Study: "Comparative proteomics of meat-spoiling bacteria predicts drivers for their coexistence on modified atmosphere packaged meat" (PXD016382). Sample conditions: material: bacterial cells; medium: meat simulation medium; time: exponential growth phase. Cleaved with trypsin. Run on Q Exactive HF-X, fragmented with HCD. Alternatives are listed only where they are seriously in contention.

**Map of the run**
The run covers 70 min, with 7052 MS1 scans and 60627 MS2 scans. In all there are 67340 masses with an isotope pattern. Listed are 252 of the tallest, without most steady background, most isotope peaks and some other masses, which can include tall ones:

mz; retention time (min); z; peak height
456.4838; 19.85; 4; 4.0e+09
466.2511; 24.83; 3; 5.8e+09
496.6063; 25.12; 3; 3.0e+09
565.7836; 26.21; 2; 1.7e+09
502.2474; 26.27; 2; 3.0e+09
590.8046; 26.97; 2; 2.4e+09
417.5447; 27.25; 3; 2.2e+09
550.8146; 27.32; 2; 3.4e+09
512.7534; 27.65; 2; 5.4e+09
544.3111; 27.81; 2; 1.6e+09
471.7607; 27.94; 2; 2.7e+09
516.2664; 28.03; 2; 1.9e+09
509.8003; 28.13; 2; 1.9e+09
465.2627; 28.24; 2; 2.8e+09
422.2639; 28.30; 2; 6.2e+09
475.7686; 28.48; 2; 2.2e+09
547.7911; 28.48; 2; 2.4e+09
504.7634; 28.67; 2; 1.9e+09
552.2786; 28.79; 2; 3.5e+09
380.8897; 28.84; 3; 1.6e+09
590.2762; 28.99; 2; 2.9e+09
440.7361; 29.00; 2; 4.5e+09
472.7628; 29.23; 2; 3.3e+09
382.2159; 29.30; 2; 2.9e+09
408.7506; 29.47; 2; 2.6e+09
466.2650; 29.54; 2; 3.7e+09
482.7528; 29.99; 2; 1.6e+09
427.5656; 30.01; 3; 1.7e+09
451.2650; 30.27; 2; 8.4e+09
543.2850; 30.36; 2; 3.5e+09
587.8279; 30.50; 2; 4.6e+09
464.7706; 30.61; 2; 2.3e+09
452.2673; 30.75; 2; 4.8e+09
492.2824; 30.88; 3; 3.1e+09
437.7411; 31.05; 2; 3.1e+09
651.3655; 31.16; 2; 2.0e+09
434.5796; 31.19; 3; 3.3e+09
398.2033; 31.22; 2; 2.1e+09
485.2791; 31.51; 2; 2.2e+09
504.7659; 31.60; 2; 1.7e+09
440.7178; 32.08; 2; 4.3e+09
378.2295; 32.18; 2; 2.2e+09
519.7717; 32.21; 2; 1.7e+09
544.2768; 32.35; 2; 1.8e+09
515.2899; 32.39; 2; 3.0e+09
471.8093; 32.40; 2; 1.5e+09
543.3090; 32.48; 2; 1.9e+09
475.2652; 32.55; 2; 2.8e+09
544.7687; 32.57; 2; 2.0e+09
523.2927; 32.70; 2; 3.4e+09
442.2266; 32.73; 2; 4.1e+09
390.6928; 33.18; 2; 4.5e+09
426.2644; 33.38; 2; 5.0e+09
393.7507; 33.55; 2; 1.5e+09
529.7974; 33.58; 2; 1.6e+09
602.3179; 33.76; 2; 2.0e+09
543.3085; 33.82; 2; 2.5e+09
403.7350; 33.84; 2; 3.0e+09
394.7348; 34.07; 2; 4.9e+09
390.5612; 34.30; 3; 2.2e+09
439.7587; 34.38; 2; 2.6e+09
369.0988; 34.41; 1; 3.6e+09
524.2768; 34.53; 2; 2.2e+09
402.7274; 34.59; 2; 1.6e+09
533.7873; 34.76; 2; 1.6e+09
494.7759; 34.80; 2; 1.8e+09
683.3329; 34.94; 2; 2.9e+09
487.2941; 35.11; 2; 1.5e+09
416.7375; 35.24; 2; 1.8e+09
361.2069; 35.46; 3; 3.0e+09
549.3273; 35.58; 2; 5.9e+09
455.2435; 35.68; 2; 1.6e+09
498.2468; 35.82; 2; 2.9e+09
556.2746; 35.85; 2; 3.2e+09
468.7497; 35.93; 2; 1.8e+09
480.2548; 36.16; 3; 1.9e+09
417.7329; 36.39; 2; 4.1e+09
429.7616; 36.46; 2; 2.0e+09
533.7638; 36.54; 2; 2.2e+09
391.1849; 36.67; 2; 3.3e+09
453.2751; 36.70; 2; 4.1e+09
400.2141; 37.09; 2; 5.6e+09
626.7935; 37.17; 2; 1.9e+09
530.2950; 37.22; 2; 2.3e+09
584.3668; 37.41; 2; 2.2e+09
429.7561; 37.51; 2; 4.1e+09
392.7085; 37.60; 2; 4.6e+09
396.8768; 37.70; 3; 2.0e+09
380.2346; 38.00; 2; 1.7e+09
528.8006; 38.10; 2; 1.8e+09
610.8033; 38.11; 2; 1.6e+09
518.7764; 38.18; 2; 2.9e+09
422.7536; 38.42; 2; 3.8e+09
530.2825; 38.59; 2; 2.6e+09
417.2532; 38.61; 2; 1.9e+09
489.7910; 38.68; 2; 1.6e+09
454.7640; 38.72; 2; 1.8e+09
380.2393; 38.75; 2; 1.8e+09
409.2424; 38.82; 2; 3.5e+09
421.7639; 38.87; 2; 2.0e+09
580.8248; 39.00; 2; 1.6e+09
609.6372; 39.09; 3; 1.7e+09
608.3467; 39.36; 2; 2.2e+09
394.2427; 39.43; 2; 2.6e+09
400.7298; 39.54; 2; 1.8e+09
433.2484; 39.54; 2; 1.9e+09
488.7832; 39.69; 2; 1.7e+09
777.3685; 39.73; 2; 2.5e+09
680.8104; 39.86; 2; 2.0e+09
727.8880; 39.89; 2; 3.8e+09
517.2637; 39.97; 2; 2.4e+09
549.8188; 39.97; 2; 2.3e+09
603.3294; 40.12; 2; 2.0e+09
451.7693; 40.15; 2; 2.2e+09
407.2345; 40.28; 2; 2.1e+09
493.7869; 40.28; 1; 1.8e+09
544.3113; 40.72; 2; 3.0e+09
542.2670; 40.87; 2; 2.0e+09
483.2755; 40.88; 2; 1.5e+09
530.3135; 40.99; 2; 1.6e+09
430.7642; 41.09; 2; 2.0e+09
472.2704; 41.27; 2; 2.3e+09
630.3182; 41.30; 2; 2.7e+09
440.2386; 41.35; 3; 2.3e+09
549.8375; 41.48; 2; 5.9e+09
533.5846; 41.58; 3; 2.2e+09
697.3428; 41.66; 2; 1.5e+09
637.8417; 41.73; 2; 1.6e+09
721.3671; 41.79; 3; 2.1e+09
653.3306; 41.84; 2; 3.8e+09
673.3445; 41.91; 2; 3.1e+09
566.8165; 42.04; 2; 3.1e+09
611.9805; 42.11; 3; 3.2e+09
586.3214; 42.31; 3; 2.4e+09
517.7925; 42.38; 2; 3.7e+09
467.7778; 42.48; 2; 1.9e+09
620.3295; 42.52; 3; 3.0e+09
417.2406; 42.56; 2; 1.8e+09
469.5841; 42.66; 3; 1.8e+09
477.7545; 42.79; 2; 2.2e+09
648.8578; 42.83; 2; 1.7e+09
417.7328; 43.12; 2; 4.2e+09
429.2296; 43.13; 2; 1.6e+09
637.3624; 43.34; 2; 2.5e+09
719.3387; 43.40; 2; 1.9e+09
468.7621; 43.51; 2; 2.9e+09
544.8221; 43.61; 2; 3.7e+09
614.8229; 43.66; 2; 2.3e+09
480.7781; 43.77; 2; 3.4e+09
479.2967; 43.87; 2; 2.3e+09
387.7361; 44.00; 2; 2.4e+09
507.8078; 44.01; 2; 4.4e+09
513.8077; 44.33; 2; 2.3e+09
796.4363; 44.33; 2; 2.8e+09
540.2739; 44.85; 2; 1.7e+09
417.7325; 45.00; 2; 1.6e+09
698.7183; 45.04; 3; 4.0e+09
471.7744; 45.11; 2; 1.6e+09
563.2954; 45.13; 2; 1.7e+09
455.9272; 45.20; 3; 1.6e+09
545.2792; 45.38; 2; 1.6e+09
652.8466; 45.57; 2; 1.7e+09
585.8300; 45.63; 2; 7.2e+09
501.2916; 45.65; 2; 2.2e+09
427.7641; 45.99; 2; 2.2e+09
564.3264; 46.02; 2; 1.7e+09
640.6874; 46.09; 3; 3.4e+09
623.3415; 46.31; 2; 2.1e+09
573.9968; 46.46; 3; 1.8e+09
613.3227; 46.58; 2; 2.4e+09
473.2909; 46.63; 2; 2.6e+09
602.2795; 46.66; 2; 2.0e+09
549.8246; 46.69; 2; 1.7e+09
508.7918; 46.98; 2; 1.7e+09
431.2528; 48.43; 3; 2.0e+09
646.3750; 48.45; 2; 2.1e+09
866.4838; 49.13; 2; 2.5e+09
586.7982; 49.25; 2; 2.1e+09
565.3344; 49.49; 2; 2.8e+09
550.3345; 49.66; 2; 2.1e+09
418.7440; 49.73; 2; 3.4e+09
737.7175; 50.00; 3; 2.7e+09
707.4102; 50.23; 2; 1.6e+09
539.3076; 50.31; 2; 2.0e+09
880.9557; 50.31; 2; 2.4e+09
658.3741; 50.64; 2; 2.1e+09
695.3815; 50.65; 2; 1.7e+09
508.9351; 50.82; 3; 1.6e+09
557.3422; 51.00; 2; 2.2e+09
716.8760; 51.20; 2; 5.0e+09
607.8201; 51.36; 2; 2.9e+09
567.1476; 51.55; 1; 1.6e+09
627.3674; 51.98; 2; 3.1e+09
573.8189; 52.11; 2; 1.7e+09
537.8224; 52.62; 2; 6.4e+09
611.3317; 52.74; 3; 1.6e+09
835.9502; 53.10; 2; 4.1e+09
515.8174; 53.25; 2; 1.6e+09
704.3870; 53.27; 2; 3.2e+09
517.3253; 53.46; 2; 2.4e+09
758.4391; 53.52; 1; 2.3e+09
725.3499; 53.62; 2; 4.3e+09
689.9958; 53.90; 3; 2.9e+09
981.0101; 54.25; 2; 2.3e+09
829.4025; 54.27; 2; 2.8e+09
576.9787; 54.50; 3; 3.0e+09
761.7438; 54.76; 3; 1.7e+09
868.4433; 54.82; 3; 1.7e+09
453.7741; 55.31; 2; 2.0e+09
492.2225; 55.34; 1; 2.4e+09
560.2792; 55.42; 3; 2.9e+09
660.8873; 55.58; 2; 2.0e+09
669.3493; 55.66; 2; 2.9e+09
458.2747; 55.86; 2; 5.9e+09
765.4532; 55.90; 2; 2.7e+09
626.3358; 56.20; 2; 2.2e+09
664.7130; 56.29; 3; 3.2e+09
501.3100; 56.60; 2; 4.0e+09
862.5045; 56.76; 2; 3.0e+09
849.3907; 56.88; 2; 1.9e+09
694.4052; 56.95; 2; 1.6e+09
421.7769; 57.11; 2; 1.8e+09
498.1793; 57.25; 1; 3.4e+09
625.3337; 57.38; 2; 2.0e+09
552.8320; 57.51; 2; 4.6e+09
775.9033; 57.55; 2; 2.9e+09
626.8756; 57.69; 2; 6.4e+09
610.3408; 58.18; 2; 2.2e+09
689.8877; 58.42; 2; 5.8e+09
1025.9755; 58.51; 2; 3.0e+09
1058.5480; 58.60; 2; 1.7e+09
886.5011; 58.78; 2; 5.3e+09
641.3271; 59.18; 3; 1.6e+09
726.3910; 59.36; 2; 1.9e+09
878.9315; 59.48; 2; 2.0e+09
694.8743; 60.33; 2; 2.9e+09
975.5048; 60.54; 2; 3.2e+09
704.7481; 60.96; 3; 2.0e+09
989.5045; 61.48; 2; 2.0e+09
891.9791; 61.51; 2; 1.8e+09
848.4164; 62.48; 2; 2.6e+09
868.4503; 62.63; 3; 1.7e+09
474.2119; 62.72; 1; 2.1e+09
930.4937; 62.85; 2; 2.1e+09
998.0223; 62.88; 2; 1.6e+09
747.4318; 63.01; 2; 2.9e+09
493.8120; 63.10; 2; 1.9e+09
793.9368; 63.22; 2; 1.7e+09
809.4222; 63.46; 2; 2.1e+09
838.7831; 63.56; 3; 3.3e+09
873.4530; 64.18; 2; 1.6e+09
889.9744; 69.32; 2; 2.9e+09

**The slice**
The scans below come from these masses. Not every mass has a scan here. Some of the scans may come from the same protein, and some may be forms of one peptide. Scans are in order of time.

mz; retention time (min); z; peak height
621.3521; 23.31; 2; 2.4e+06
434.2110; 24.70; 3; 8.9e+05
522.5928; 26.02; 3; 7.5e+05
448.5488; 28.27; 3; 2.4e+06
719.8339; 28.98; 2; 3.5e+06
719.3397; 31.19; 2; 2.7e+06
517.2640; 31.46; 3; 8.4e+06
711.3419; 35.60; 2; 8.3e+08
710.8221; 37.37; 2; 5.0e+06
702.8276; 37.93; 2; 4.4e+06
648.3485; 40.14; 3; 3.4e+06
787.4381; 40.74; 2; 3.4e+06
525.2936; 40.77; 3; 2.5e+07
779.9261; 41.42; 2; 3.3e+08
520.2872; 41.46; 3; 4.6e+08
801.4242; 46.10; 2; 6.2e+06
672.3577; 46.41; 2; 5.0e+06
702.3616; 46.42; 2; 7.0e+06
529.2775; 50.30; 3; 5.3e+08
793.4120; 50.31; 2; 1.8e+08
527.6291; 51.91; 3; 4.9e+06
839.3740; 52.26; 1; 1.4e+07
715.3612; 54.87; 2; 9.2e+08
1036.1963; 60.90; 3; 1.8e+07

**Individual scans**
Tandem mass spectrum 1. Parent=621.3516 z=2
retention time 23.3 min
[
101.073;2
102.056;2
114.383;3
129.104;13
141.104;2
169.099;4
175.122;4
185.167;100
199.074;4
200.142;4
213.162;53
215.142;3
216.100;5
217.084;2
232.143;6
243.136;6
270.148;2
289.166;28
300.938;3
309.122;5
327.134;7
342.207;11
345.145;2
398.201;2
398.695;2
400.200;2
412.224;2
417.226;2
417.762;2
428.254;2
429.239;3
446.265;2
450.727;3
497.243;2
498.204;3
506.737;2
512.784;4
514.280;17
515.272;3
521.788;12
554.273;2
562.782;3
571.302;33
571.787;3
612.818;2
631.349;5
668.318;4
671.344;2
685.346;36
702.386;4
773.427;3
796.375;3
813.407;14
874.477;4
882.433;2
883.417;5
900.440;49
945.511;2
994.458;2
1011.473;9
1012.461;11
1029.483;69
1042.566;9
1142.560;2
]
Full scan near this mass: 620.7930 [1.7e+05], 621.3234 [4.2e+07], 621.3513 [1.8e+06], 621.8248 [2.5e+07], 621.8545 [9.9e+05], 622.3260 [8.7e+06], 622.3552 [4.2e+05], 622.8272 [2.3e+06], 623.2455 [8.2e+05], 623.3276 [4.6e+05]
Sequence: DQRPGLFPVGR
Confidence: weak
Close rivals: none in contention
Assignments: 101.073 [imm. Q]; 175.122 [y(1)]; 216.100 [a(2)]; 232.143 [y(2)]; 400.200 [b(3)]; 428.254 [y(4)]; 497.243 [b(4)]; 554.273 [b(5)]; 612.818 [parent-NH3^2+]
Likely interfering peptide: VIESQNGPQGGR (2+), giving 213.162 [b(2)]; 289.166 [y(3)]; 342.207 [b(3)]; 417.226 [y(4)]; 429.239 [b(4)]; 514.280 [y(5)]; 571.302 [y(6)]; 671.344 [b(6)]; 685.346 [y(7)]; 813.407 [y(8)]; 900.440 [y(9)]; 1029.483 [y(10)]; 1142.560 [y(11)]

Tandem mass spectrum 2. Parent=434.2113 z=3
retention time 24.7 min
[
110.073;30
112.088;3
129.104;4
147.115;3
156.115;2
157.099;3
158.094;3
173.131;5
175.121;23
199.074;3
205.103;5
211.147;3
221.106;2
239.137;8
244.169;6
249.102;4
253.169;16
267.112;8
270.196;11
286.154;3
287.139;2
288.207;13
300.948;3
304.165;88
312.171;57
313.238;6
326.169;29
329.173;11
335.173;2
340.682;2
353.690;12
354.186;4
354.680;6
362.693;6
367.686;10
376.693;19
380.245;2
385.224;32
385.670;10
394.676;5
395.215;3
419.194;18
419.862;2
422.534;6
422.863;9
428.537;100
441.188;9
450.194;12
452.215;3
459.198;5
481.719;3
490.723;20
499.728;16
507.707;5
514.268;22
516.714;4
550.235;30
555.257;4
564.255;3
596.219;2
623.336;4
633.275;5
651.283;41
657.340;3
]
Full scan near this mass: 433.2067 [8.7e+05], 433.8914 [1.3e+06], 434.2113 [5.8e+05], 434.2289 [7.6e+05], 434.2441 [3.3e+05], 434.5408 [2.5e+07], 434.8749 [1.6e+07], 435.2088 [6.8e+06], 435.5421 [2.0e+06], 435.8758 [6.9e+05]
Sequence: LRNEHTMDER
Confidence: very strong
Close rivals: none in contention
Assignments: 110.073 [imm. H]; 112.088 [imm. R-NH3]; 158.094 [y(1)-NH3]; 175.121 [y(1)]; 249.102 [int EH-H2O]; 253.169 [b(2)-NH3]; 267.112 [int EH]; 270.196 [b(2)]; 286.154 [y(2)-H2O]; 287.139 [y(2)-NH3]; 304.165 [y(2)]; 367.686 [b(6)-NH3^2+]; 385.670 [y(6)-H2O^2+]; 394.676 [y(6)^2+]; 419.194 [y(3)]; 428.537 [parent-NH3^3+]; 450.194 [y(7)-H2O^2+]; 459.198 [y(7)^2+]; 490.723 [b(8)-NH3^2+]; 507.707 [y(8)-NH3^2+]; 550.235 [y(4)]; 633.275 [y(5)-H2O]; 651.283 [y(5)]

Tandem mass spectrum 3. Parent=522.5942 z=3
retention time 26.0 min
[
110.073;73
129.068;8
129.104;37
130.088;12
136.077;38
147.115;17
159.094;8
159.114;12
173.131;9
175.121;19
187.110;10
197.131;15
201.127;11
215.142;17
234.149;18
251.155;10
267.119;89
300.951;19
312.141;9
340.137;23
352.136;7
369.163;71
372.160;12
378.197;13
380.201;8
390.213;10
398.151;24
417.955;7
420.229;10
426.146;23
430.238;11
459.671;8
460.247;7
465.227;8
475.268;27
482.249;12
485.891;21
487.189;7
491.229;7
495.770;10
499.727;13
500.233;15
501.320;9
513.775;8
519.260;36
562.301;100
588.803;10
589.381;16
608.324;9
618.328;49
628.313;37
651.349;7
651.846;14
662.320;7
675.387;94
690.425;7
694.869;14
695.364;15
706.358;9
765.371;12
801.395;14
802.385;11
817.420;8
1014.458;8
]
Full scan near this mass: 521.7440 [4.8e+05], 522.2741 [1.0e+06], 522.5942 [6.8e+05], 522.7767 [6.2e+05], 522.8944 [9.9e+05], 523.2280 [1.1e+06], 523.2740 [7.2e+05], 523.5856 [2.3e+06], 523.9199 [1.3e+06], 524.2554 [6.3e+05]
Sequence: EIM[Oxidation]DAANDTGASVKK
Confidence: strong
Close rivals: none in contention
Assignments: 129.104 [y(1)-H2O]; 130.088 [y(1)-NH3]; 147.115 [y(1)]; 215.142 [a(2)]; 372.160 [b(3)-H2O]; 460.247 [y(9)^2+]; 487.189 [b(4)-H2O]; 495.770 [y(10)^2+]; 588.803 [y(12)^2+]; 589.381 [y(6)]; 662.320 [y(13)^2+]; 690.425 [y(7)]

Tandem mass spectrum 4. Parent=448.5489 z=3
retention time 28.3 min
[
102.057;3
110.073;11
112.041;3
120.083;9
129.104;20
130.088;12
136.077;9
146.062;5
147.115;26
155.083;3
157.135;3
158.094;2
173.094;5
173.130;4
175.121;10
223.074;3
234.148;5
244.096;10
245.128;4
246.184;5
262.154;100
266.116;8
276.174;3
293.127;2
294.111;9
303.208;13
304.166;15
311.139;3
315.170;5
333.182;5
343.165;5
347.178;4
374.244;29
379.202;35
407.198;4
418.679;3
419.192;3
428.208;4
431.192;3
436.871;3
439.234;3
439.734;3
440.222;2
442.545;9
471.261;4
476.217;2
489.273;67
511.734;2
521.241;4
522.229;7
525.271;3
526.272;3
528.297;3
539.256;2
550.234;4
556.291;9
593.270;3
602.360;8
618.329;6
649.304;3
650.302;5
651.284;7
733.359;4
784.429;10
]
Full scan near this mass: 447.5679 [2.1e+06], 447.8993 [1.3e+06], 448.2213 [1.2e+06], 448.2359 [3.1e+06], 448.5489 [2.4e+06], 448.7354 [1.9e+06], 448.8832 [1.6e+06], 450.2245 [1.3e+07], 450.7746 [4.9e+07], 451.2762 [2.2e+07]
Sequence: [Carbamyl]-LRNEHTMDER
Confidence: very weak
Close rivals: none in contention
Assignments: 102.057 [imm. E]; 110.073 [imm. H]; 129.104 [a(1)]; 158.094 [y(1)-NH3]; 175.121 [y(1)]; 304.166 [y(2)]; 347.178 [b(5)^2+]; 419.192 [y(3)]; 442.545 [parent-H2O^3+]; 511.734 [b(8)-H2O^2+]; 528.297 [a(4)]; 539.256 [b(4)-NH3]; 550.234 [y(4)]; 556.291 [b(4)]; 651.284 [y(5)]

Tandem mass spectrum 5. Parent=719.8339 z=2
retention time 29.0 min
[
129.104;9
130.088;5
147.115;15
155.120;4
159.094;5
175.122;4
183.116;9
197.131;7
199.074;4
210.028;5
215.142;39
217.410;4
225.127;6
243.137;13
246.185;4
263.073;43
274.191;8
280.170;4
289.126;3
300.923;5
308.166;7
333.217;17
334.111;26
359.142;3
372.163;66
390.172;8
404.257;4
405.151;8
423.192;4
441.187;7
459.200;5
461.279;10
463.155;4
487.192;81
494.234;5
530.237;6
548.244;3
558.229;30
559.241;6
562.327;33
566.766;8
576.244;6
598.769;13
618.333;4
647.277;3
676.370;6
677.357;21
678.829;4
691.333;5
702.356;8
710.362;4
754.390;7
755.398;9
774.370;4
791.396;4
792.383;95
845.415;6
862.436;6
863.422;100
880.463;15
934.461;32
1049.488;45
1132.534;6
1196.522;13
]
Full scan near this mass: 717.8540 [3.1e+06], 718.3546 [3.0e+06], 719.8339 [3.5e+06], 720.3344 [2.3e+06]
Sequence: EIM[Oxidation]DAAN[Deamidated]DTGASVK
Confidence: very strong
Close rivals: none in contention
Assignments: 129.104 [y(1)-H2O]; 130.088 [y(1)-NH3]; 147.115 [y(1)]; 215.142 [a(2)]; 225.127 [b(2)-H2O]; 243.137 [b(2)]; 246.185 [y(2)]; 263.073 [int M[Oxidation]D]; 333.217 [y(3)]; 334.111 [int M[Oxidation]DA]; 372.163 [b(3)-H2O]; 390.172 [b(3)]; 404.257 [y(4)]; 405.151 [int M[Oxidation]DAA]; 461.279 [y(5)]; 487.192 [b(4)-H2O]; 548.244 [a(5)]; 558.229 [b(5)-H2O]; 562.327 [y(6)]; 566.766 [y(12)-CH4SO^2+]; 576.244 [b(5)]; 598.769 [y(12)^2+]; 647.277 [b(6)]; 677.357 [y(7)]; 774.370 [y(8)-H2O]; 792.383 [y(8)]; 845.415 [y(9)-H2O]; 863.422 [y(9)]; 934.461 [y(10)]; 1049.488 [y(11)]; 1132.534 [y(12)-CH4SO]; 1196.522 [y(12)]

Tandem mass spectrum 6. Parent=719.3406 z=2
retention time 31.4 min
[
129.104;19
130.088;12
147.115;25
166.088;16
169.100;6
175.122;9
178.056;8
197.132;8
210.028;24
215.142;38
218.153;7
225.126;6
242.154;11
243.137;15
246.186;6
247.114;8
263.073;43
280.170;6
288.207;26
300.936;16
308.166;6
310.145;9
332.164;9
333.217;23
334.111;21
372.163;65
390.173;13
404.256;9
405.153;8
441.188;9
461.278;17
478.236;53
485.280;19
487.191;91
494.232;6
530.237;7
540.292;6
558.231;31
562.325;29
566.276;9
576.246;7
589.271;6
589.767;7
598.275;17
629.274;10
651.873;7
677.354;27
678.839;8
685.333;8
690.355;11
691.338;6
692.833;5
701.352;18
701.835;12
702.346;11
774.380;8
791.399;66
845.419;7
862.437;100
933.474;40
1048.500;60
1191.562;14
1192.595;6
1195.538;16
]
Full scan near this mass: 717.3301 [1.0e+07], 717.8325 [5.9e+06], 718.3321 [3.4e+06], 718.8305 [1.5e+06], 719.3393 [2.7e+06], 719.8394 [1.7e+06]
Relative to scan 5, this peptide measures about 0.99 Da lighter. Shared peaks include that scan's b(5), y(1), y(2), y(3), y(4), y(5), y(6) and y(7). Moved by the same mass: scan 5's y(8) to 791.399, y(9) to 862.437, y(10) to 933.474, y(11) to 1048.500, y(12) to 1195.538.
Sequence: EIM[Oxidation]DAANDTGASVK
Confidence: very strong
Close rivals: none in contention
Assignments: 129.104 [y(1)-H2O]; 130.088 [y(1)-NH3]; 147.115 [y(1)]; 215.142 [a(2)]; 225.126 [b(2)-H2O]; 243.137 [b(2)]; 246.186 [y(2)]; 263.073 [int M[Oxidation]D]; 333.217 [y(3)]; 334.111 [int M[Oxidation]DA]; 372.163 [b(3)-H2O]; 390.173 [b(3)]; 404.256 [y(4)]; 461.278 [y(5)]; 487.191 [b(4)-H2O]; 558.231 [b(5)-H2O]; 562.325 [y(6)]; 566.276 [y(12)-CH4SO^2+]; 576.246 [b(5)]; 589.271 [y(12)-H2O^2+]; 589.767 [y(12)-NH3^2+]; 598.275 [y(12)^2+]; 629.274 [b(6)-H2O]; 677.354 [y(7)]; 774.380 [y(8)-NH3]; 791.399 [y(8)]; 845.419 [y(9)-NH3]; 862.437 [y(9)]; 933.474 [y(10)]; 1048.500 [y(11)]; 1195.538 [y(12)]

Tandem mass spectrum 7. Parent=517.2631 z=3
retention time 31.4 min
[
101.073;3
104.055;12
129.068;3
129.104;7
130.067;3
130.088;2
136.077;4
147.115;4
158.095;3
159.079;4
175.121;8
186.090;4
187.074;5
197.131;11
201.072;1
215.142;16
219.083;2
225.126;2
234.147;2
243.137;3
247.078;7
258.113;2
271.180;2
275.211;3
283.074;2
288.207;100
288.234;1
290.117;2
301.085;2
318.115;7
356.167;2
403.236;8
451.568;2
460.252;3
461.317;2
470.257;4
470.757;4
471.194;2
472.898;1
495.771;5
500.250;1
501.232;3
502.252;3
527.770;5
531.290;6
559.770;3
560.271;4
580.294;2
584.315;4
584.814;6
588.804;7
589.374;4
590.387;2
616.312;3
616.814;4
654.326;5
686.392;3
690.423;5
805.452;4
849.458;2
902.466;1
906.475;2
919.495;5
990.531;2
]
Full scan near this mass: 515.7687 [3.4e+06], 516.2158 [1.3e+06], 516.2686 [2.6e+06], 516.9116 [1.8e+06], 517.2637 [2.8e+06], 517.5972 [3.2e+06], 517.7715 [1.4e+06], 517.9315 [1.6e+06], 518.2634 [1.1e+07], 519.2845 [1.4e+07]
Compared with scan 3, the neutral mass is about 15.99 Da lighter. Recurring here: that scan's y(1), y(6), y(7), y(9)^2+, y(10)^2+ and y(12)^2+. Shifted by that mass, divided by the ion's charge: that scan's y(13)^2+ to 654.326.
Sequence: EIMDAANDTGASVKK
Confidence: very strong
Close rivals: none in contention
Assignments: 104.055 [imm. M]; 129.104 [y(1)-H2O]; 130.088 [y(1)-NH3]; 147.115 [y(1)]; 215.142 [a(2)]; 225.126 [b(2)-H2O]; 243.137 [b(2)]; 258.113 [int DAA]; 275.211 [y(2)]; 318.115 [int MDA]; 356.167 [b(3)-H2O]; 460.252 [y(9)^2+]; 461.317 [y(4)]; 471.194 [b(4)-H2O]; 495.771 [y(10)^2+]; 531.290 [y(11)^2+]; 580.294 [y(12)-NH3^2+]; 588.804 [y(12)^2+]; 589.374 [y(6)]; 654.326 [y(13)^2+]; 690.423 [y(7)]; 805.452 [y(8)]; 902.466 [y(9)-NH3]; 919.495 [y(9)]; 990.531 [y(10)]

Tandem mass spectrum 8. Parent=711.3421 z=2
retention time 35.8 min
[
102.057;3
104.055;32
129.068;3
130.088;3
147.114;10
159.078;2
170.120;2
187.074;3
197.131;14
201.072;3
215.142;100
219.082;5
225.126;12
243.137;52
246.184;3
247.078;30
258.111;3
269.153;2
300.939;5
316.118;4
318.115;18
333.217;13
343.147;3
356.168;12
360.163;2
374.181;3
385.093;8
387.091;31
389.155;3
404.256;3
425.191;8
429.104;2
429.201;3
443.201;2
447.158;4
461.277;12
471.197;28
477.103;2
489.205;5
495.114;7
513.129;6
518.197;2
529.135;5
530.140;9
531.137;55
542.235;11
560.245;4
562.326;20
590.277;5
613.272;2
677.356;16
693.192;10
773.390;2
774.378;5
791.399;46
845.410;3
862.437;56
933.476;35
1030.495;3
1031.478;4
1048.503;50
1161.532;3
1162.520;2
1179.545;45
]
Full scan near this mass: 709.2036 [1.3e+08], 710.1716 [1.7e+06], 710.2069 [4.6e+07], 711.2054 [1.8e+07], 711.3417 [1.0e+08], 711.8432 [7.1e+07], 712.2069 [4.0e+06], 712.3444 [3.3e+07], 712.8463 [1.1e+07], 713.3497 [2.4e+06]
Compared with scan 6, this peptide measures about 16.00 Da lighter. Shared peaks include that scan's y(4), y(5), y(6), y(7), y(8), y(9), y(10) and y(11). Moved by the same mass, divided by the ion's charge: scan 6's b(3) to 374.181, b(5) to 560.245, y(12) to 1179.545, y(12)^2+ to 590.277.
Sequence: EIMDAANDTGASVK
Confidence: very strong
Close rivals: none in contention
Assignments: 102.057 [a(1)]; 104.055 [imm. M]; 129.068 [int GA]; 130.088 [y(1)-NH3]; 147.114 [y(1)]; 159.078 [int TG]; 187.074 [int DA]; 215.142 [a(2)]; 219.082 [int MD-CO]; 225.126 [b(2)-H2O]; 243.137 [b(2)]; 246.184 [y(2)]; 247.078 [int MD]; 258.111 [int DAA]; 318.115 [int MDA]; 333.217 [y(3)]; 356.168 [b(3)-H2O]; 360.163 [int IMD]; 374.181 [b(3)]; 389.155 [int MDAA]; 404.256 [y(4)]; 461.277 [y(5)]; 471.197 [b(4)-H2O]; 489.205 [b(4)]; 542.235 [b(5)-H2O]; 560.245 [b(5)]; 562.326 [y(6)]; 590.277 [y(12)^2+]; 613.272 [b(6)-H2O]; 677.356 [y(7)]; 773.390 [y(8)-H2O]; 774.378 [y(8)-NH3]; 791.399 [y(8)]; 845.410 [y(9)-NH3]; 862.437 [y(9)]; 933.476 [y(10)]; 1030.495 [y(11)-H2O]; 1031.478 [y(11)-NH3]; 1048.503 [y(11)]; 1161.532 [y(12)-H2O]; 1162.520 [y(12)-NH3]; 1179.545 [y(12)]

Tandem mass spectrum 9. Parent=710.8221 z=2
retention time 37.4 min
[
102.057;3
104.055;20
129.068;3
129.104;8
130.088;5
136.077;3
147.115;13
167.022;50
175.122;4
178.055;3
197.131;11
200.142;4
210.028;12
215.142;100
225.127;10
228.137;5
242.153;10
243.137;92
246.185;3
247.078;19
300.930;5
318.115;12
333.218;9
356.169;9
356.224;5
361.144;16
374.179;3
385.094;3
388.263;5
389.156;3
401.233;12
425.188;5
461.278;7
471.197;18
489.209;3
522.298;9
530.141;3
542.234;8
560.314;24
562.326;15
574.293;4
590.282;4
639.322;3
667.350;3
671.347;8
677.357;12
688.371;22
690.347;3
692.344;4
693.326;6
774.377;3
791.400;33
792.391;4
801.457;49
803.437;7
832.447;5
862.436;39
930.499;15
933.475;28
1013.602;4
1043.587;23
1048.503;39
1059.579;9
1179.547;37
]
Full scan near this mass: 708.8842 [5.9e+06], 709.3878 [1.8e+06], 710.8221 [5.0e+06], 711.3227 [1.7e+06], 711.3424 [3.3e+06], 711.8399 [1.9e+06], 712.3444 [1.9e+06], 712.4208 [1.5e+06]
Sequence: unassigned

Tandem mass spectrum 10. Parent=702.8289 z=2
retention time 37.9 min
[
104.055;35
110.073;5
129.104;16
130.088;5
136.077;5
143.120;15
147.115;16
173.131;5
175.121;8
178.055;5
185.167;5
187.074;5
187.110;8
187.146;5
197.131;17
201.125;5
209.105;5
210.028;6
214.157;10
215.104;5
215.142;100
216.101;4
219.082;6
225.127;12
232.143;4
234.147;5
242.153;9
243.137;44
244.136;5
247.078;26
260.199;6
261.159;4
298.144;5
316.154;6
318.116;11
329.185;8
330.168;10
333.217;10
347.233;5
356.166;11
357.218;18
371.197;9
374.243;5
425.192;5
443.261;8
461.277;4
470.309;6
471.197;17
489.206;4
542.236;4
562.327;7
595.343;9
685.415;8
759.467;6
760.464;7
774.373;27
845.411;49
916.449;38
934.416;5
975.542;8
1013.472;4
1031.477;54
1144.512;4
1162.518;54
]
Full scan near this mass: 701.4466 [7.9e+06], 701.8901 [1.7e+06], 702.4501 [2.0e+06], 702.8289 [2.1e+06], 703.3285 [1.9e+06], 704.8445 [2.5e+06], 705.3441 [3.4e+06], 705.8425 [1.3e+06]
Compared with scan 8, the neutral mass is about 17.03 Da lighter. Recurring here: scan 8's b(2), b(4), y(1), y(3), y(5) and y(6). Moved by the same mass: scan 8's y(8) to 774.373, y(9) to 845.411, y(10) to 916.449, y(11) to 1031.477, y(12) to 1162.518.
Sequence: EIMDAAN[Ammonia-loss]DTGASVK
Confidence: moderate
Close rivals: none in contention
Assignments: 104.055 [imm. M]; 129.104 [y(1)-H2O]; 130.088 [y(1)-NH3]; 147.115 [y(1)]; 187.074 [int DA]; 187.110 [int SV]; 215.142 [a(2)]; 216.101 [int GAS]; 219.082 [int MD-CO]; 225.127 [b(2)-H2O]; 243.137 [b(2)]; 247.078 [int MD]; 318.116 [int MDA]; 333.217 [y(3)]; 356.166 [b(3)-H2O]; 461.277 [y(5)]; 471.197 [b(4)-H2O]; 489.206 [b(4)]; 542.236 [b(5)-H2O]; 562.327 [y(6)]; 774.373 [y(8)]; 845.411 [y(9)]; 916.449 [y(10)]; 1013.472 [y(11)-H2O]; 1031.477 [y(11)]; 1144.512 [y(12)-H2O]; 1162.518 [y(12)]

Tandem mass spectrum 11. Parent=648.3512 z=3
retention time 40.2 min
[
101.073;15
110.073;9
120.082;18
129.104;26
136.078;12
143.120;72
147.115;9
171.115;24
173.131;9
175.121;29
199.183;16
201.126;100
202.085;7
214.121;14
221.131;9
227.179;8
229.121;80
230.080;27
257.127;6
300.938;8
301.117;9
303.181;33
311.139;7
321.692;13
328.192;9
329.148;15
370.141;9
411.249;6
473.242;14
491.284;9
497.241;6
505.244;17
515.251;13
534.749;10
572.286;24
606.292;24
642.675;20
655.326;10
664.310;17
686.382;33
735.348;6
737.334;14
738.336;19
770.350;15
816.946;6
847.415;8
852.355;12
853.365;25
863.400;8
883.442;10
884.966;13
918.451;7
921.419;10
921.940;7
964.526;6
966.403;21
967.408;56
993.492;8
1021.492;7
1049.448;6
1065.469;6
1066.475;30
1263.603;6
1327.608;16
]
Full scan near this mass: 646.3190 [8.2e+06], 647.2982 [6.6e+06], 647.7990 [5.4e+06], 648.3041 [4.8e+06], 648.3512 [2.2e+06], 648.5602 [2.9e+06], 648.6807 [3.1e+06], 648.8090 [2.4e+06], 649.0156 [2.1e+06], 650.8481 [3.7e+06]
Sequence: RVGGSN[Deamidated]YQVPIEVRPDR
Confidence: moderate
Close rivals: none in contention
Assignments: 101.073 [imm. Q]; 120.082 [b(2)-NH3^2+]; 136.078 [imm. Y]; 175.121 [y(1)]; 321.692 [y(5)^2+]; 491.284 [y(8)^2+]; 572.286 [b(6)]; 642.675 [parent-NH3^3+]; 686.382 [y(11)^2+]; 735.348 [b(7)]; 884.966 [b(16)^2+]; 964.526 [y(8)-NH3]

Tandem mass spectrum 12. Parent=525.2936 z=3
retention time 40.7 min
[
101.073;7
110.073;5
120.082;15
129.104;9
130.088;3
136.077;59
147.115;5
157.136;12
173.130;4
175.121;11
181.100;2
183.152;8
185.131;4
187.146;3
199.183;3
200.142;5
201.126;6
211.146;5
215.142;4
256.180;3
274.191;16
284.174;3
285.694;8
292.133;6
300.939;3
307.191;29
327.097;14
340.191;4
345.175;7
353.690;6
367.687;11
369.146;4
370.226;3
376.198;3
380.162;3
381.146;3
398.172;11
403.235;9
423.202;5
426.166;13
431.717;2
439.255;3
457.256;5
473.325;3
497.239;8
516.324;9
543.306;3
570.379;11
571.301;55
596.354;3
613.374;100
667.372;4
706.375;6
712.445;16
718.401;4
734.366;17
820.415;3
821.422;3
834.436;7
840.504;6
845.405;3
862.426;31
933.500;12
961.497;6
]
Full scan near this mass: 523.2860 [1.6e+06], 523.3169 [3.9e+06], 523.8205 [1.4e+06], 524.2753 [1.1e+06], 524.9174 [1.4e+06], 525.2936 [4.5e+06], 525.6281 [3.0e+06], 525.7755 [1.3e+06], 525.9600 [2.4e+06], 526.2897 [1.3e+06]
Sequence: RVGGSNYQVPIEVR
Confidence: very strong
Close rivals: none in contention
Assignments: 101.073 [imm. Q]; 120.082 [b(2)-NH3^2+]; 136.077 [imm. Y]; 175.121 [y(1)]; 183.152 [int PI-CO]; 211.146 [int PI]; 256.180 [b(2)]; 274.191 [y(2)]; 292.133 [int YQ]; 307.191 [y(5)^2+]; 340.191 [int PIE]; 367.687 [b(7)^2+]; 370.226 [b(4)]; 403.235 [y(3)]; 423.202 [b(8)-NH3^2+]; 431.717 [b(8)^2+]; 457.256 [b(5)]; 516.324 [y(4)]; 543.306 [a(6)]; 571.301 [b(6)]; 596.354 [y(5)-NH3]; 613.374 [y(5)]; 706.375 [a(7)]; 712.445 [y(6)]; 734.366 [b(7)]; 834.436 [a(8)]; 840.504 [y(7)]; 845.405 [b(8)-NH3]; 862.426 [b(8)]; 933.500 [a(9)]; 961.497 [b(9)]

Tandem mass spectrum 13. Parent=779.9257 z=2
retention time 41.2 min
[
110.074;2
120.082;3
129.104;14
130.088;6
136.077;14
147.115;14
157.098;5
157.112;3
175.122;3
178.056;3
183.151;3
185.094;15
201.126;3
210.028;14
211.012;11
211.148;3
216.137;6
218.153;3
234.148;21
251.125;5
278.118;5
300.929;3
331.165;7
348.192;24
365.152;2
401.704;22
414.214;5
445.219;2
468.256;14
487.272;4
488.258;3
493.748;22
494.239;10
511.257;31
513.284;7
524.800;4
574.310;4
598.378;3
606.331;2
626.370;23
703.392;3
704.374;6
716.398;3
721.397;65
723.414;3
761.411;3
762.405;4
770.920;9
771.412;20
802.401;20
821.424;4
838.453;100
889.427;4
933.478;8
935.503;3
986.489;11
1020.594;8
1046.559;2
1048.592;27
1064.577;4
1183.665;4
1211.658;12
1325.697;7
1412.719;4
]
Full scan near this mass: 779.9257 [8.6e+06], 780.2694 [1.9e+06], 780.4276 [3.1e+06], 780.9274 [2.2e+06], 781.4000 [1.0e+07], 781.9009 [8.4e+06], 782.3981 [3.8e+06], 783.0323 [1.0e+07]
Sequence: RQEVLPDPIYNSK
Confidence: very strong
Close rivals: none in contention
Assignments: 129.104 [y(1)-H2O]; 130.088 [y(1)-NH3]; 136.077 [imm. Y]; 147.115 [y(1)]; 183.151 [int LP-CO]; 211.148 [int LP]; 216.137 [y(2)-H2O]; 234.148 [y(2)]; 278.118 [int YN]; 331.165 [y(3)-NH3]; 348.192 [y(3)]; 365.152 [int YNS]; 414.214 [b(3)]; 468.256 [b(8)^2+]; 488.258 [int PIYN]; 511.257 [y(4)]; 513.284 [b(4)]; 524.800 [b(9)^2+]; 598.378 [a(5)]; 606.331 [b(10)^2+]; 626.370 [b(5)]; 703.392 [y(6)-H2O]; 704.374 [y(6)-NH3]; 721.397 [y(6)]; 770.920 [parent-H2O^2+]; 771.412 [parent-NH3^2+]; 821.424 [b(7)-NH3]; 838.453 [b(7)]; 933.478 [y(8)]; 935.503 [b(8)]; 1020.594 [a(9)]; 1046.559 [y(9)]; 1048.592 [b(9)]; 1183.665 [a(10)]; 1211.658 [b(10)]; 1325.697 [b(11)]

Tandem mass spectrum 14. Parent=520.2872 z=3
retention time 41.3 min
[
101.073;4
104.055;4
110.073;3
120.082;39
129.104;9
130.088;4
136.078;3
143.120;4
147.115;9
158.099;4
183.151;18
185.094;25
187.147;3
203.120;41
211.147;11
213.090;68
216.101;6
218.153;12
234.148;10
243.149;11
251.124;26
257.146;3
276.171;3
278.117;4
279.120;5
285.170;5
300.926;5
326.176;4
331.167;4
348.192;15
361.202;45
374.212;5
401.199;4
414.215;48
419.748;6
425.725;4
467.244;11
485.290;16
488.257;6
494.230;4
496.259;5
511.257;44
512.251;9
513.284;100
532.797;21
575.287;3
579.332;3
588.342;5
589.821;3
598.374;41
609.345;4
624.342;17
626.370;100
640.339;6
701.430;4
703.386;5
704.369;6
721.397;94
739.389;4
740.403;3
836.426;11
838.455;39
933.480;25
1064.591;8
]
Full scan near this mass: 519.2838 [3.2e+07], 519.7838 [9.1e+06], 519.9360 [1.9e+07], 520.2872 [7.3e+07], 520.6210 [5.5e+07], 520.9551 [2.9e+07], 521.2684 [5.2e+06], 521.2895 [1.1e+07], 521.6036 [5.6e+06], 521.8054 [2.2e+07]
Same neutral mass as scan 13, at another charge and at about the same time. Shared peaks include scan 13's b(5), b(7), y(1), y(2), y(3), y(4), y(6) and y(8).
Sequence: RQEVLPDPIYNSK
Confidence: very strong
Close rivals: none in contention
Assignments: 101.073 [imm. Q]; 129.104 [y(1)-H2O]; 130.088 [y(1)-NH3]; 136.078 [imm. Y]; 147.115 [y(1)]; 183.151 [int LP-CO]; 185.094 [int PD-CO]; 211.147 [int LP]; 213.090 [int PD]; 234.148 [y(2)]; 257.146 [b(4)^2+]; 278.117 [int YN]; 285.170 [b(2)]; 326.176 [int LPD]; 331.167 [y(3)-NH3]; 348.192 [y(3)]; 361.202 [y(6)^2+]; 374.212 [int PIY]; 414.215 [b(3)]; 467.244 [y(8)^2+]; 485.290 [a(4)]; 488.257 [int PIYN]; 494.230 [y(4)-NH3]; 496.259 [b(4)-NH3]; 511.257 [y(4)]; 513.284 [b(4)]; 575.287 [int PIYNS]; 598.374 [a(5)]; 609.345 [b(5)-NH3]; 624.342 [y(5)]; 626.370 [b(5)]; 703.386 [y(6)-H2O]; 704.369 [y(6)-NH3]; 721.397 [y(6)]; 836.426 [y(7)]; 838.455 [b(7)]; 933.480 [y(8)]

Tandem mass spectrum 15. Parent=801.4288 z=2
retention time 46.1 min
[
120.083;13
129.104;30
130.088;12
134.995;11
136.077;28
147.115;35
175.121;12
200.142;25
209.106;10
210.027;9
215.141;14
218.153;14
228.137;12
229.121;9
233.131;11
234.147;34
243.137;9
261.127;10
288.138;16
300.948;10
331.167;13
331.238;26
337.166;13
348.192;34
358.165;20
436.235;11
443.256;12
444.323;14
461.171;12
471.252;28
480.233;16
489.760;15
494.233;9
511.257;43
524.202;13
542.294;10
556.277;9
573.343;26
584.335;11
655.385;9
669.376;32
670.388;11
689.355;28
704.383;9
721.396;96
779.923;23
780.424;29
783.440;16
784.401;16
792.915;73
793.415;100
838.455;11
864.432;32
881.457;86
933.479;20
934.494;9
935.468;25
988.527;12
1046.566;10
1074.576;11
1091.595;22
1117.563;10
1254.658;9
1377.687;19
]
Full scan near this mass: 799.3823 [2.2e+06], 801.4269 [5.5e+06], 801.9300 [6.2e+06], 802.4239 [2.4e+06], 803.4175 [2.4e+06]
Against scan 14, the neutral mass is about 43.00 Da heavier. Recurring here: scan 14's y(1), y(2), y(3), y(4), y(6) and y(8). Moved by the same mass: scan 14's b(5) to 669.376, b(7) to 881.457.
Sequence: [Carbamyl]-RQEVLPDPIYNSK
Confidence: moderate
Close rivals: none in contention
Assignments: 129.104 [y(1)-H2O]; 130.088 [y(1)-NH3]; 136.077 [imm. Y]; 147.115 [y(1)]; 229.121 [int EV]; 234.147 [y(2)]; 331.167 [y(3)-NH3]; 348.192 [y(3)]; 489.760 [b(8)^2+]; 494.233 [y(4)-NH3]; 511.257 [y(4)]; 669.376 [b(5)]; 721.396 [y(6)]; 792.915 [parent-NH3^2+]; 793.415 [parent-NH3^2+ iso1]; 864.432 [b(7)-NH3]; 881.457 [b(7)]; 933.479 [y(8)]; 1046.566 [y(9)]; 1074.576 [b(9)-NH3]; 1091.595 [b(9)]; 1254.658 [b(10)]

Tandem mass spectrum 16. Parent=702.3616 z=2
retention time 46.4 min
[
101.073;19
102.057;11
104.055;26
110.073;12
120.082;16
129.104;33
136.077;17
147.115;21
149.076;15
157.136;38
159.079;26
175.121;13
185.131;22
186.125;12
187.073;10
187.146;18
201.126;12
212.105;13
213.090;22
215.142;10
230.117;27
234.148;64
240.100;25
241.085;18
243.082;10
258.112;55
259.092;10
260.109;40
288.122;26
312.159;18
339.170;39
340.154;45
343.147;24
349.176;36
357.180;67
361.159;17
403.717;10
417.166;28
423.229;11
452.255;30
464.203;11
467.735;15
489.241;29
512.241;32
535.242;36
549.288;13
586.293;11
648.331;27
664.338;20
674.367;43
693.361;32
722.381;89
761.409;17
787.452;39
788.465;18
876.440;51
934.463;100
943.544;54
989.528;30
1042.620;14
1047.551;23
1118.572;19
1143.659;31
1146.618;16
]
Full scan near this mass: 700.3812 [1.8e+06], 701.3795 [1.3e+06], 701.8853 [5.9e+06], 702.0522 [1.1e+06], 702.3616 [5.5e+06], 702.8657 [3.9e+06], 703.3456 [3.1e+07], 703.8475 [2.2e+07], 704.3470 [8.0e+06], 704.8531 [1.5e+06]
Sequence: QEVLPDPIYN[Deamidated]SK
Confidence: very strong
Close rivals: none in contention
Assignments: 101.073 [a(1)]; 102.057 [imm. E]; 129.104 [y(1)-H2O]; 136.077 [imm. Y]; 147.115 [y(1)]; 213.090 [int PD]; 230.117 [a(2)]; 234.148 [y(2)]; 240.100 [b(2)-H2O]; 241.085 [b(2)-NH3]; 258.112 [b(2)]; 339.170 [b(3)-H2O]; 340.154 [b(3)-NH3]; 349.176 [y(3)]; 357.180 [b(3)]; 423.229 [int LPDP]; 452.255 [b(4)-H2O]; 467.735 [y(8)^2+]; 489.241 [int DPIY]; 512.241 [y(4)]; 586.293 [int PDPIY]; 664.338 [b(6)-H2O]; 693.361 [parent-H2O^2+]; 722.381 [y(6)]; 934.463 [y(8)]; 1047.551 [y(9)]; 1146.618 [y(10)]

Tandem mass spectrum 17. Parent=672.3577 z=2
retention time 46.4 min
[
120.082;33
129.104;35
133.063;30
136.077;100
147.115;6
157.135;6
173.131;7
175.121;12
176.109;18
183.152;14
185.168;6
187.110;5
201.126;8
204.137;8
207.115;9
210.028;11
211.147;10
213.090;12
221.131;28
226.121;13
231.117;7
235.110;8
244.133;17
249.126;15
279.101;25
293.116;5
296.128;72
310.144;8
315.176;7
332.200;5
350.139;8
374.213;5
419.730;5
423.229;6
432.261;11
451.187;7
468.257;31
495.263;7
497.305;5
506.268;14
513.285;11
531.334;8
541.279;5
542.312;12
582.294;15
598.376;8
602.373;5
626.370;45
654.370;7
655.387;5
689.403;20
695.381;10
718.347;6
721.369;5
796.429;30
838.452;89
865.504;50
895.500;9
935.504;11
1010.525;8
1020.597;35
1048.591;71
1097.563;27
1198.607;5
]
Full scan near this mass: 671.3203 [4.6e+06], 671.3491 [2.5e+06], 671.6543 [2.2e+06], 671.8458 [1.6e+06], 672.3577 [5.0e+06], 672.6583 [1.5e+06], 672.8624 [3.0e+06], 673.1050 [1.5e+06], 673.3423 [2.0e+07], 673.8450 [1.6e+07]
Relative to scan 13, the neutral mass is about 215.14 Da lighter. Recurring here: that scan's b(4), b(5), b(7), b(8), b(8)^2+ and b(9). Shifted by that mass: that scan's y(4) to 296.128 (y(2) here), y(6) to 506.268 (y(4) here), y(8) to 718.347 (y(6) here).
Sequence: RQEVLPDPIYN
Confidence: very strong
Close rivals: none in contention
Assignments: 133.063 [y(1)]; 136.077 [imm. Y]; 183.152 [int LP-CO]; 211.147 [int LP]; 213.090 [int PD]; 279.101 [y(2)-NH3]; 296.128 [y(2)]; 310.144 [int PDP]; 374.213 [int PIY]; 419.730 [b(7)^2+]; 423.229 [int LPDP]; 468.257 [b(8)^2+]; 506.268 [y(4)]; 513.285 [b(4)]; 598.376 [a(5)]; 626.370 [b(5)]; 718.347 [y(6)]; 838.452 [b(7)]; 935.504 [b(8)]; 1020.597 [a(9)]; 1048.591 [b(9)]

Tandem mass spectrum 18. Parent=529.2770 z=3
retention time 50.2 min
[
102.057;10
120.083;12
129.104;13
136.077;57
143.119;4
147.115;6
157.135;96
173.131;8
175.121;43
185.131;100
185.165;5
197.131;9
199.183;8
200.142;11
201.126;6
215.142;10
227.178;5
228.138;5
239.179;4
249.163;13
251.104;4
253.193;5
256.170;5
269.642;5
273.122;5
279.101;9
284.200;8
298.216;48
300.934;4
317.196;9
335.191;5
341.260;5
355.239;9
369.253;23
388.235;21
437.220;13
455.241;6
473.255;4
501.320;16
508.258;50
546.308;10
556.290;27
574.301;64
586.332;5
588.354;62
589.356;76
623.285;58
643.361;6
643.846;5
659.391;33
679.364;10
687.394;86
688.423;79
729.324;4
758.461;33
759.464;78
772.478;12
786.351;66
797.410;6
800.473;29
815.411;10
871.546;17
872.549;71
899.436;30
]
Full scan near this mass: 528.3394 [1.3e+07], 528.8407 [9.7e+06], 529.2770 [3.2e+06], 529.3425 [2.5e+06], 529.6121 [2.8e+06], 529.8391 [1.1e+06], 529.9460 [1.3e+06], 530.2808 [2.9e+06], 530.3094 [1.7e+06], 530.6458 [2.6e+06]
Sequence: RGTASTILYDAFDR
Confidence: very strong
Close rivals: none in contention
Assignments: 120.083 [imm. F]; 136.077 [imm. Y]; 175.121 [y(1)]; 273.122 [y(2)-NH3]; 335.191 [b(7)-H2O^2+]; 437.220 [y(3)]; 455.241 [b(5)-H2O]; 473.255 [b(5)]; 508.258 [y(4)]; 546.308 [a(6)]; 556.290 [b(6)-H2O]; 574.301 [b(6)]; 623.285 [y(5)]; 659.391 [a(7)]; 687.394 [b(7)]; 772.478 [a(8)]; 786.351 [y(6)]; 800.473 [b(8)]; 899.436 [y(7)]

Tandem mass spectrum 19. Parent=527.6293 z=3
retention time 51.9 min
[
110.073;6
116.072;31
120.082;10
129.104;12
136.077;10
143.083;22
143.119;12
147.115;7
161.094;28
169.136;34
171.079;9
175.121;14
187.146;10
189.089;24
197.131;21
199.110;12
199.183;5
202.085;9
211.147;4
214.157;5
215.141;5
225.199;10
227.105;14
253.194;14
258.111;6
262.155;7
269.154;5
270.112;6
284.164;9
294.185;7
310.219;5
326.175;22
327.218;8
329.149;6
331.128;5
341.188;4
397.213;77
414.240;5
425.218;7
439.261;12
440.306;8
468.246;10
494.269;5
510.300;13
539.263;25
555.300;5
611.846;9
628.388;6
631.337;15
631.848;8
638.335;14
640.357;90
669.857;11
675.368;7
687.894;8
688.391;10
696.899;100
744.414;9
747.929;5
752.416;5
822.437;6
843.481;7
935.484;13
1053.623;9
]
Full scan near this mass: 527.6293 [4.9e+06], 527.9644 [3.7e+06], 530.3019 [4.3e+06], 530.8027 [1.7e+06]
Sequence: STLGLRW[Oxidation]LVNYSR
Confidence: moderate
Close rivals: none in contention
Assignments: 136.077 [imm. Y]; 161.094 [a(2)]; 171.079 [b(2)-H2O]; 175.121 [y(1)]; 187.146 [int TL-CO]; 189.089 [b(2)]; 197.131 [int TL-H2O]; 215.141 [int TL]; 262.155 [y(2)]; 284.164 [b(3)-H2O]; 327.218 [int GLR]; 341.188 [b(4)-H2O]; 425.218 [y(3)]; 440.306 [int LGLR]; 468.246 [y(7)-H2O^2+]; 539.263 [y(4)]; 555.300 [y(8)^2+]; 611.846 [y(9)^2+]; 628.388 [b(6)]; 631.848 [y(10)-NH3^2+]; 638.335 [y(5)]; 640.357 [y(10)^2+]; 687.894 [y(11)-H2O^2+]; 688.391 [y(11)-NH3^2+]; 696.899 [y(11)^2+]; 935.484 [y(7)-H2O]

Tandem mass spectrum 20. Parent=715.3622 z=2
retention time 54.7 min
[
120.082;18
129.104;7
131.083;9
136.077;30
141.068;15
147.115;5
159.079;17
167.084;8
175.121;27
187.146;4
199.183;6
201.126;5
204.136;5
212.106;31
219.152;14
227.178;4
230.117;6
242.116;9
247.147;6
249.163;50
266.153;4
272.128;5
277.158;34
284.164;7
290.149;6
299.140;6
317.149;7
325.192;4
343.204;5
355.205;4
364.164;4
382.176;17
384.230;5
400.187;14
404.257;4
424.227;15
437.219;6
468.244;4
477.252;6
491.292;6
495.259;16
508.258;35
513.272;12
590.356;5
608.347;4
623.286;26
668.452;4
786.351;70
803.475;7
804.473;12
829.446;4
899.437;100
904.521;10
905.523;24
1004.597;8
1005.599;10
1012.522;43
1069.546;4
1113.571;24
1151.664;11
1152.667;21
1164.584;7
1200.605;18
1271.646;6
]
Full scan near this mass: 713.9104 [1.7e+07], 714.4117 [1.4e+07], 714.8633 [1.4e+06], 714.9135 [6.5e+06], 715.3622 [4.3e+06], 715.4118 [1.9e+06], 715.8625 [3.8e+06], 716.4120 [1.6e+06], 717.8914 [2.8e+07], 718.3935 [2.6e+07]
Relative to scan 18, this peptide measures about 156.10 Da lighter. The peaks in common include scan 18's y(1), y(3), y(4), y(5), y(6) and y(7). Moved by the same mass: that scan's b(5) to 317.149 (b(4) here).
Sequence: GTASTILYDAFDR
Confidence: very strong
Close rivals: none in contention
Assignments: 120.082 [imm. F]; 131.083 [a(2)]; 136.077 [imm. Y]; 141.068 [b(2)-H2O]; 159.079 [b(2)]; 175.121 [y(1)]; 199.183 [int IL-CO]; 212.106 [b(3)-H2O]; 227.178 [int IL]; 230.117 [b(3)]; 290.149 [y(2)]; 299.140 [b(4)-H2O]; 317.149 [b(4)]; 400.187 [b(5)-H2O]; 437.219 [y(3)]; 491.292 [int TILY]; 508.258 [y(4)]; 513.272 [b(6)-H2O]; 623.286 [y(5)]; 786.351 [y(6)]; 899.437 [y(7)]; 1012.522 [y(8)]; 1113.571 [y(9)]; 1200.605 [y(10)]; 1271.646 [y(11)]
Likely interfering peptide: YIFVTGGVVSSLGK (2+), giving 147.115 [y(1)]; 204.136 [y(2)]; 277.158 [b(2)]; 404.257 [y(4)]; 424.227 [b(3)]; 590.356 [y(6)]; 803.475 [y(9)]; 904.521 [y(10)]

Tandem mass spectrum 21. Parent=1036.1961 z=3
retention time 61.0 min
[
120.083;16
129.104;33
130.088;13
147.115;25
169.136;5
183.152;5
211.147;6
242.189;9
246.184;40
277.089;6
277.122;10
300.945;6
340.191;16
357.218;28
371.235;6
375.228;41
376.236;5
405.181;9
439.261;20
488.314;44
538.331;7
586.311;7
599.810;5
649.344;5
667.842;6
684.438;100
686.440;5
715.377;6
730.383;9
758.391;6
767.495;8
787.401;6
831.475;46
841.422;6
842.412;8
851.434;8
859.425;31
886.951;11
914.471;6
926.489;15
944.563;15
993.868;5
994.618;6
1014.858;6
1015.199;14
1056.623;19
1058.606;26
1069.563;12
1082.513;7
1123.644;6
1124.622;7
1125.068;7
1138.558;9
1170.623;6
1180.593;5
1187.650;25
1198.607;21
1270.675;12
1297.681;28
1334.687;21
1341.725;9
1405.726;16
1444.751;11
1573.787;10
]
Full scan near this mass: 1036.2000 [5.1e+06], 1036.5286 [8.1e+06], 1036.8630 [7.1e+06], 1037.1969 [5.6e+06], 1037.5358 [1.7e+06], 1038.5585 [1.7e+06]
Sequence: IKESTGNEPLEVFEQAM[Oxidation]ENIM[Oxidation]PVLEVK
Confidence: very strong
Close rivals: none in contention
Assignments: 120.083 [imm. F]; 129.104 [y(1)-H2O]; 130.088 [y(1)-NH3]; 147.115 [y(1)]; 183.152 [int PL-CO]; 211.147 [int PL]; 242.189 [b(2)]; 246.184 [y(2)]; 277.089 [int M[Oxidation]E]; 277.122 [int FE]; 340.191 [int EPL]; 357.218 [y(3)-H2O]; 371.235 [b(3)]; 375.228 [y(3)]; 405.181 [int FEQ]; 439.261 [int PLEV]; 488.314 [y(4)]; 538.331 [int PVLEV]; 599.810 [b(11)^2+]; 649.344 [b(12)^2+]; 667.842 [y(11)^2+]; 684.438 [y(6)]; 715.377 [int PLEVFE]; 730.383 [b(7)]; 758.391 [y(13)-H2O^2+]; 787.401 [b(14)^2+]; 831.475 [y(7)]; 841.422 [b(8)-H2O]; 851.434 [b(15)^2+]; 859.425 [b(8)]; 886.951 [b(16)^2+]; 944.563 [y(8)]; 1014.858 [parent-CH4SO^3+]; 1015.199 [parent-CH4SO^3+ iso1]; 1058.606 [y(9)]; 1069.563 [b(10)]; 1123.644 [y(10)-CH4SO]; 1138.558 [b(20)^2+]; 1170.623 [y(10)-NH3]; 1180.593 [b(11)-H2O]; 1187.650 [y(10)]; 1198.607 [b(11)]; 1297.681 [b(12)]; 1334.687 [y(11)]; 1341.725 [y(12)-CH4SO]; 1405.726 [y(12)]; 1444.751 [b(13)]; 1573.787 [b(14)]

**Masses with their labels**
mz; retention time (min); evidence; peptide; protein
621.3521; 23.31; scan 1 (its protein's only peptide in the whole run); DQRPGLFPVGR (only a guess); Pseudouridine synthase (A0AAW8RBR6), if the peptide is right (rests on one peptide)
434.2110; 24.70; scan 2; LRNEHTMDER; rpsG
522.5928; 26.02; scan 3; EIM[Oxidation]DAANDTGASVKK; rpsG
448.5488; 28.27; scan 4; [Carbamyl]-LRNEHTMDER (only a guess); rpsG, if the peptide is right
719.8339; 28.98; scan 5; EIM[Oxidation]DAAN[Deamidated]DTGASVK; rpsG
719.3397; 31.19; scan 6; EIM[Oxidation]DAANDTGASVK; rpsG
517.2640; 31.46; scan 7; EIMDAANDTGASVKK; rpsG
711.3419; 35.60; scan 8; EIMDAANDTGASVK; rpsG
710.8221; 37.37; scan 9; unlabelled; -
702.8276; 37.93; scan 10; EIMDAAN[Ammonia-loss]DTGASVK (uncertain); rpsG, if the peptide is right
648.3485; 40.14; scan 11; RVGGSN[Deamidated]YQVPIEVRPDR (uncertain); rpsG, if the peptide is right
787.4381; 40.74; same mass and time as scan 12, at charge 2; RVGGSNYQVPIEVR; rpsG
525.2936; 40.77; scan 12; RVGGSNYQVPIEVR; rpsG
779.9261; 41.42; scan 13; RQEVLPDPIYNSK; rpsG
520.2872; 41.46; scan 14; RQEVLPDPIYNSK; rpsG
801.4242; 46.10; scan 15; [Carbamyl]-RQEVLPDPIYNSK (uncertain); rpsG, if the peptide is right
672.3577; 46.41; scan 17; RQEVLPDPIYN; rpsG
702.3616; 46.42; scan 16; QEVLPDPIYN[Deamidated]SK; rpsG
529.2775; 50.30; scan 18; RGTASTILYDAFDR; rpsG
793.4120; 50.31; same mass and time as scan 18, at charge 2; RGTASTILYDAFDR; rpsG
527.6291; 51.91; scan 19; STLGLRW[Oxidation]LVNYSR (uncertain); rpsG, if the peptide is right
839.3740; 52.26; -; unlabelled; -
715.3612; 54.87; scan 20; GTASTILYDAFDR; rpsG
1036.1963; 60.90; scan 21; IKESTGNEPLEVFEQAM[Oxidation]ENIM[Oxidation]PVLEVK; rpsG

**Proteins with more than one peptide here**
- Scans 2, 3, 5, 6, 7, 8, 12, 13, 14, 16, 17, 18, 20 and 21: 10 peptides of Small ribosomal subunit protein uS7 (rpsG, A0AB35G099). These scans cover residues 9-21, 36-76, 79-92, 110-119 and 123-137 of its 156 residues. Scans 4, 10, 11, 15 and 19 may belong here too.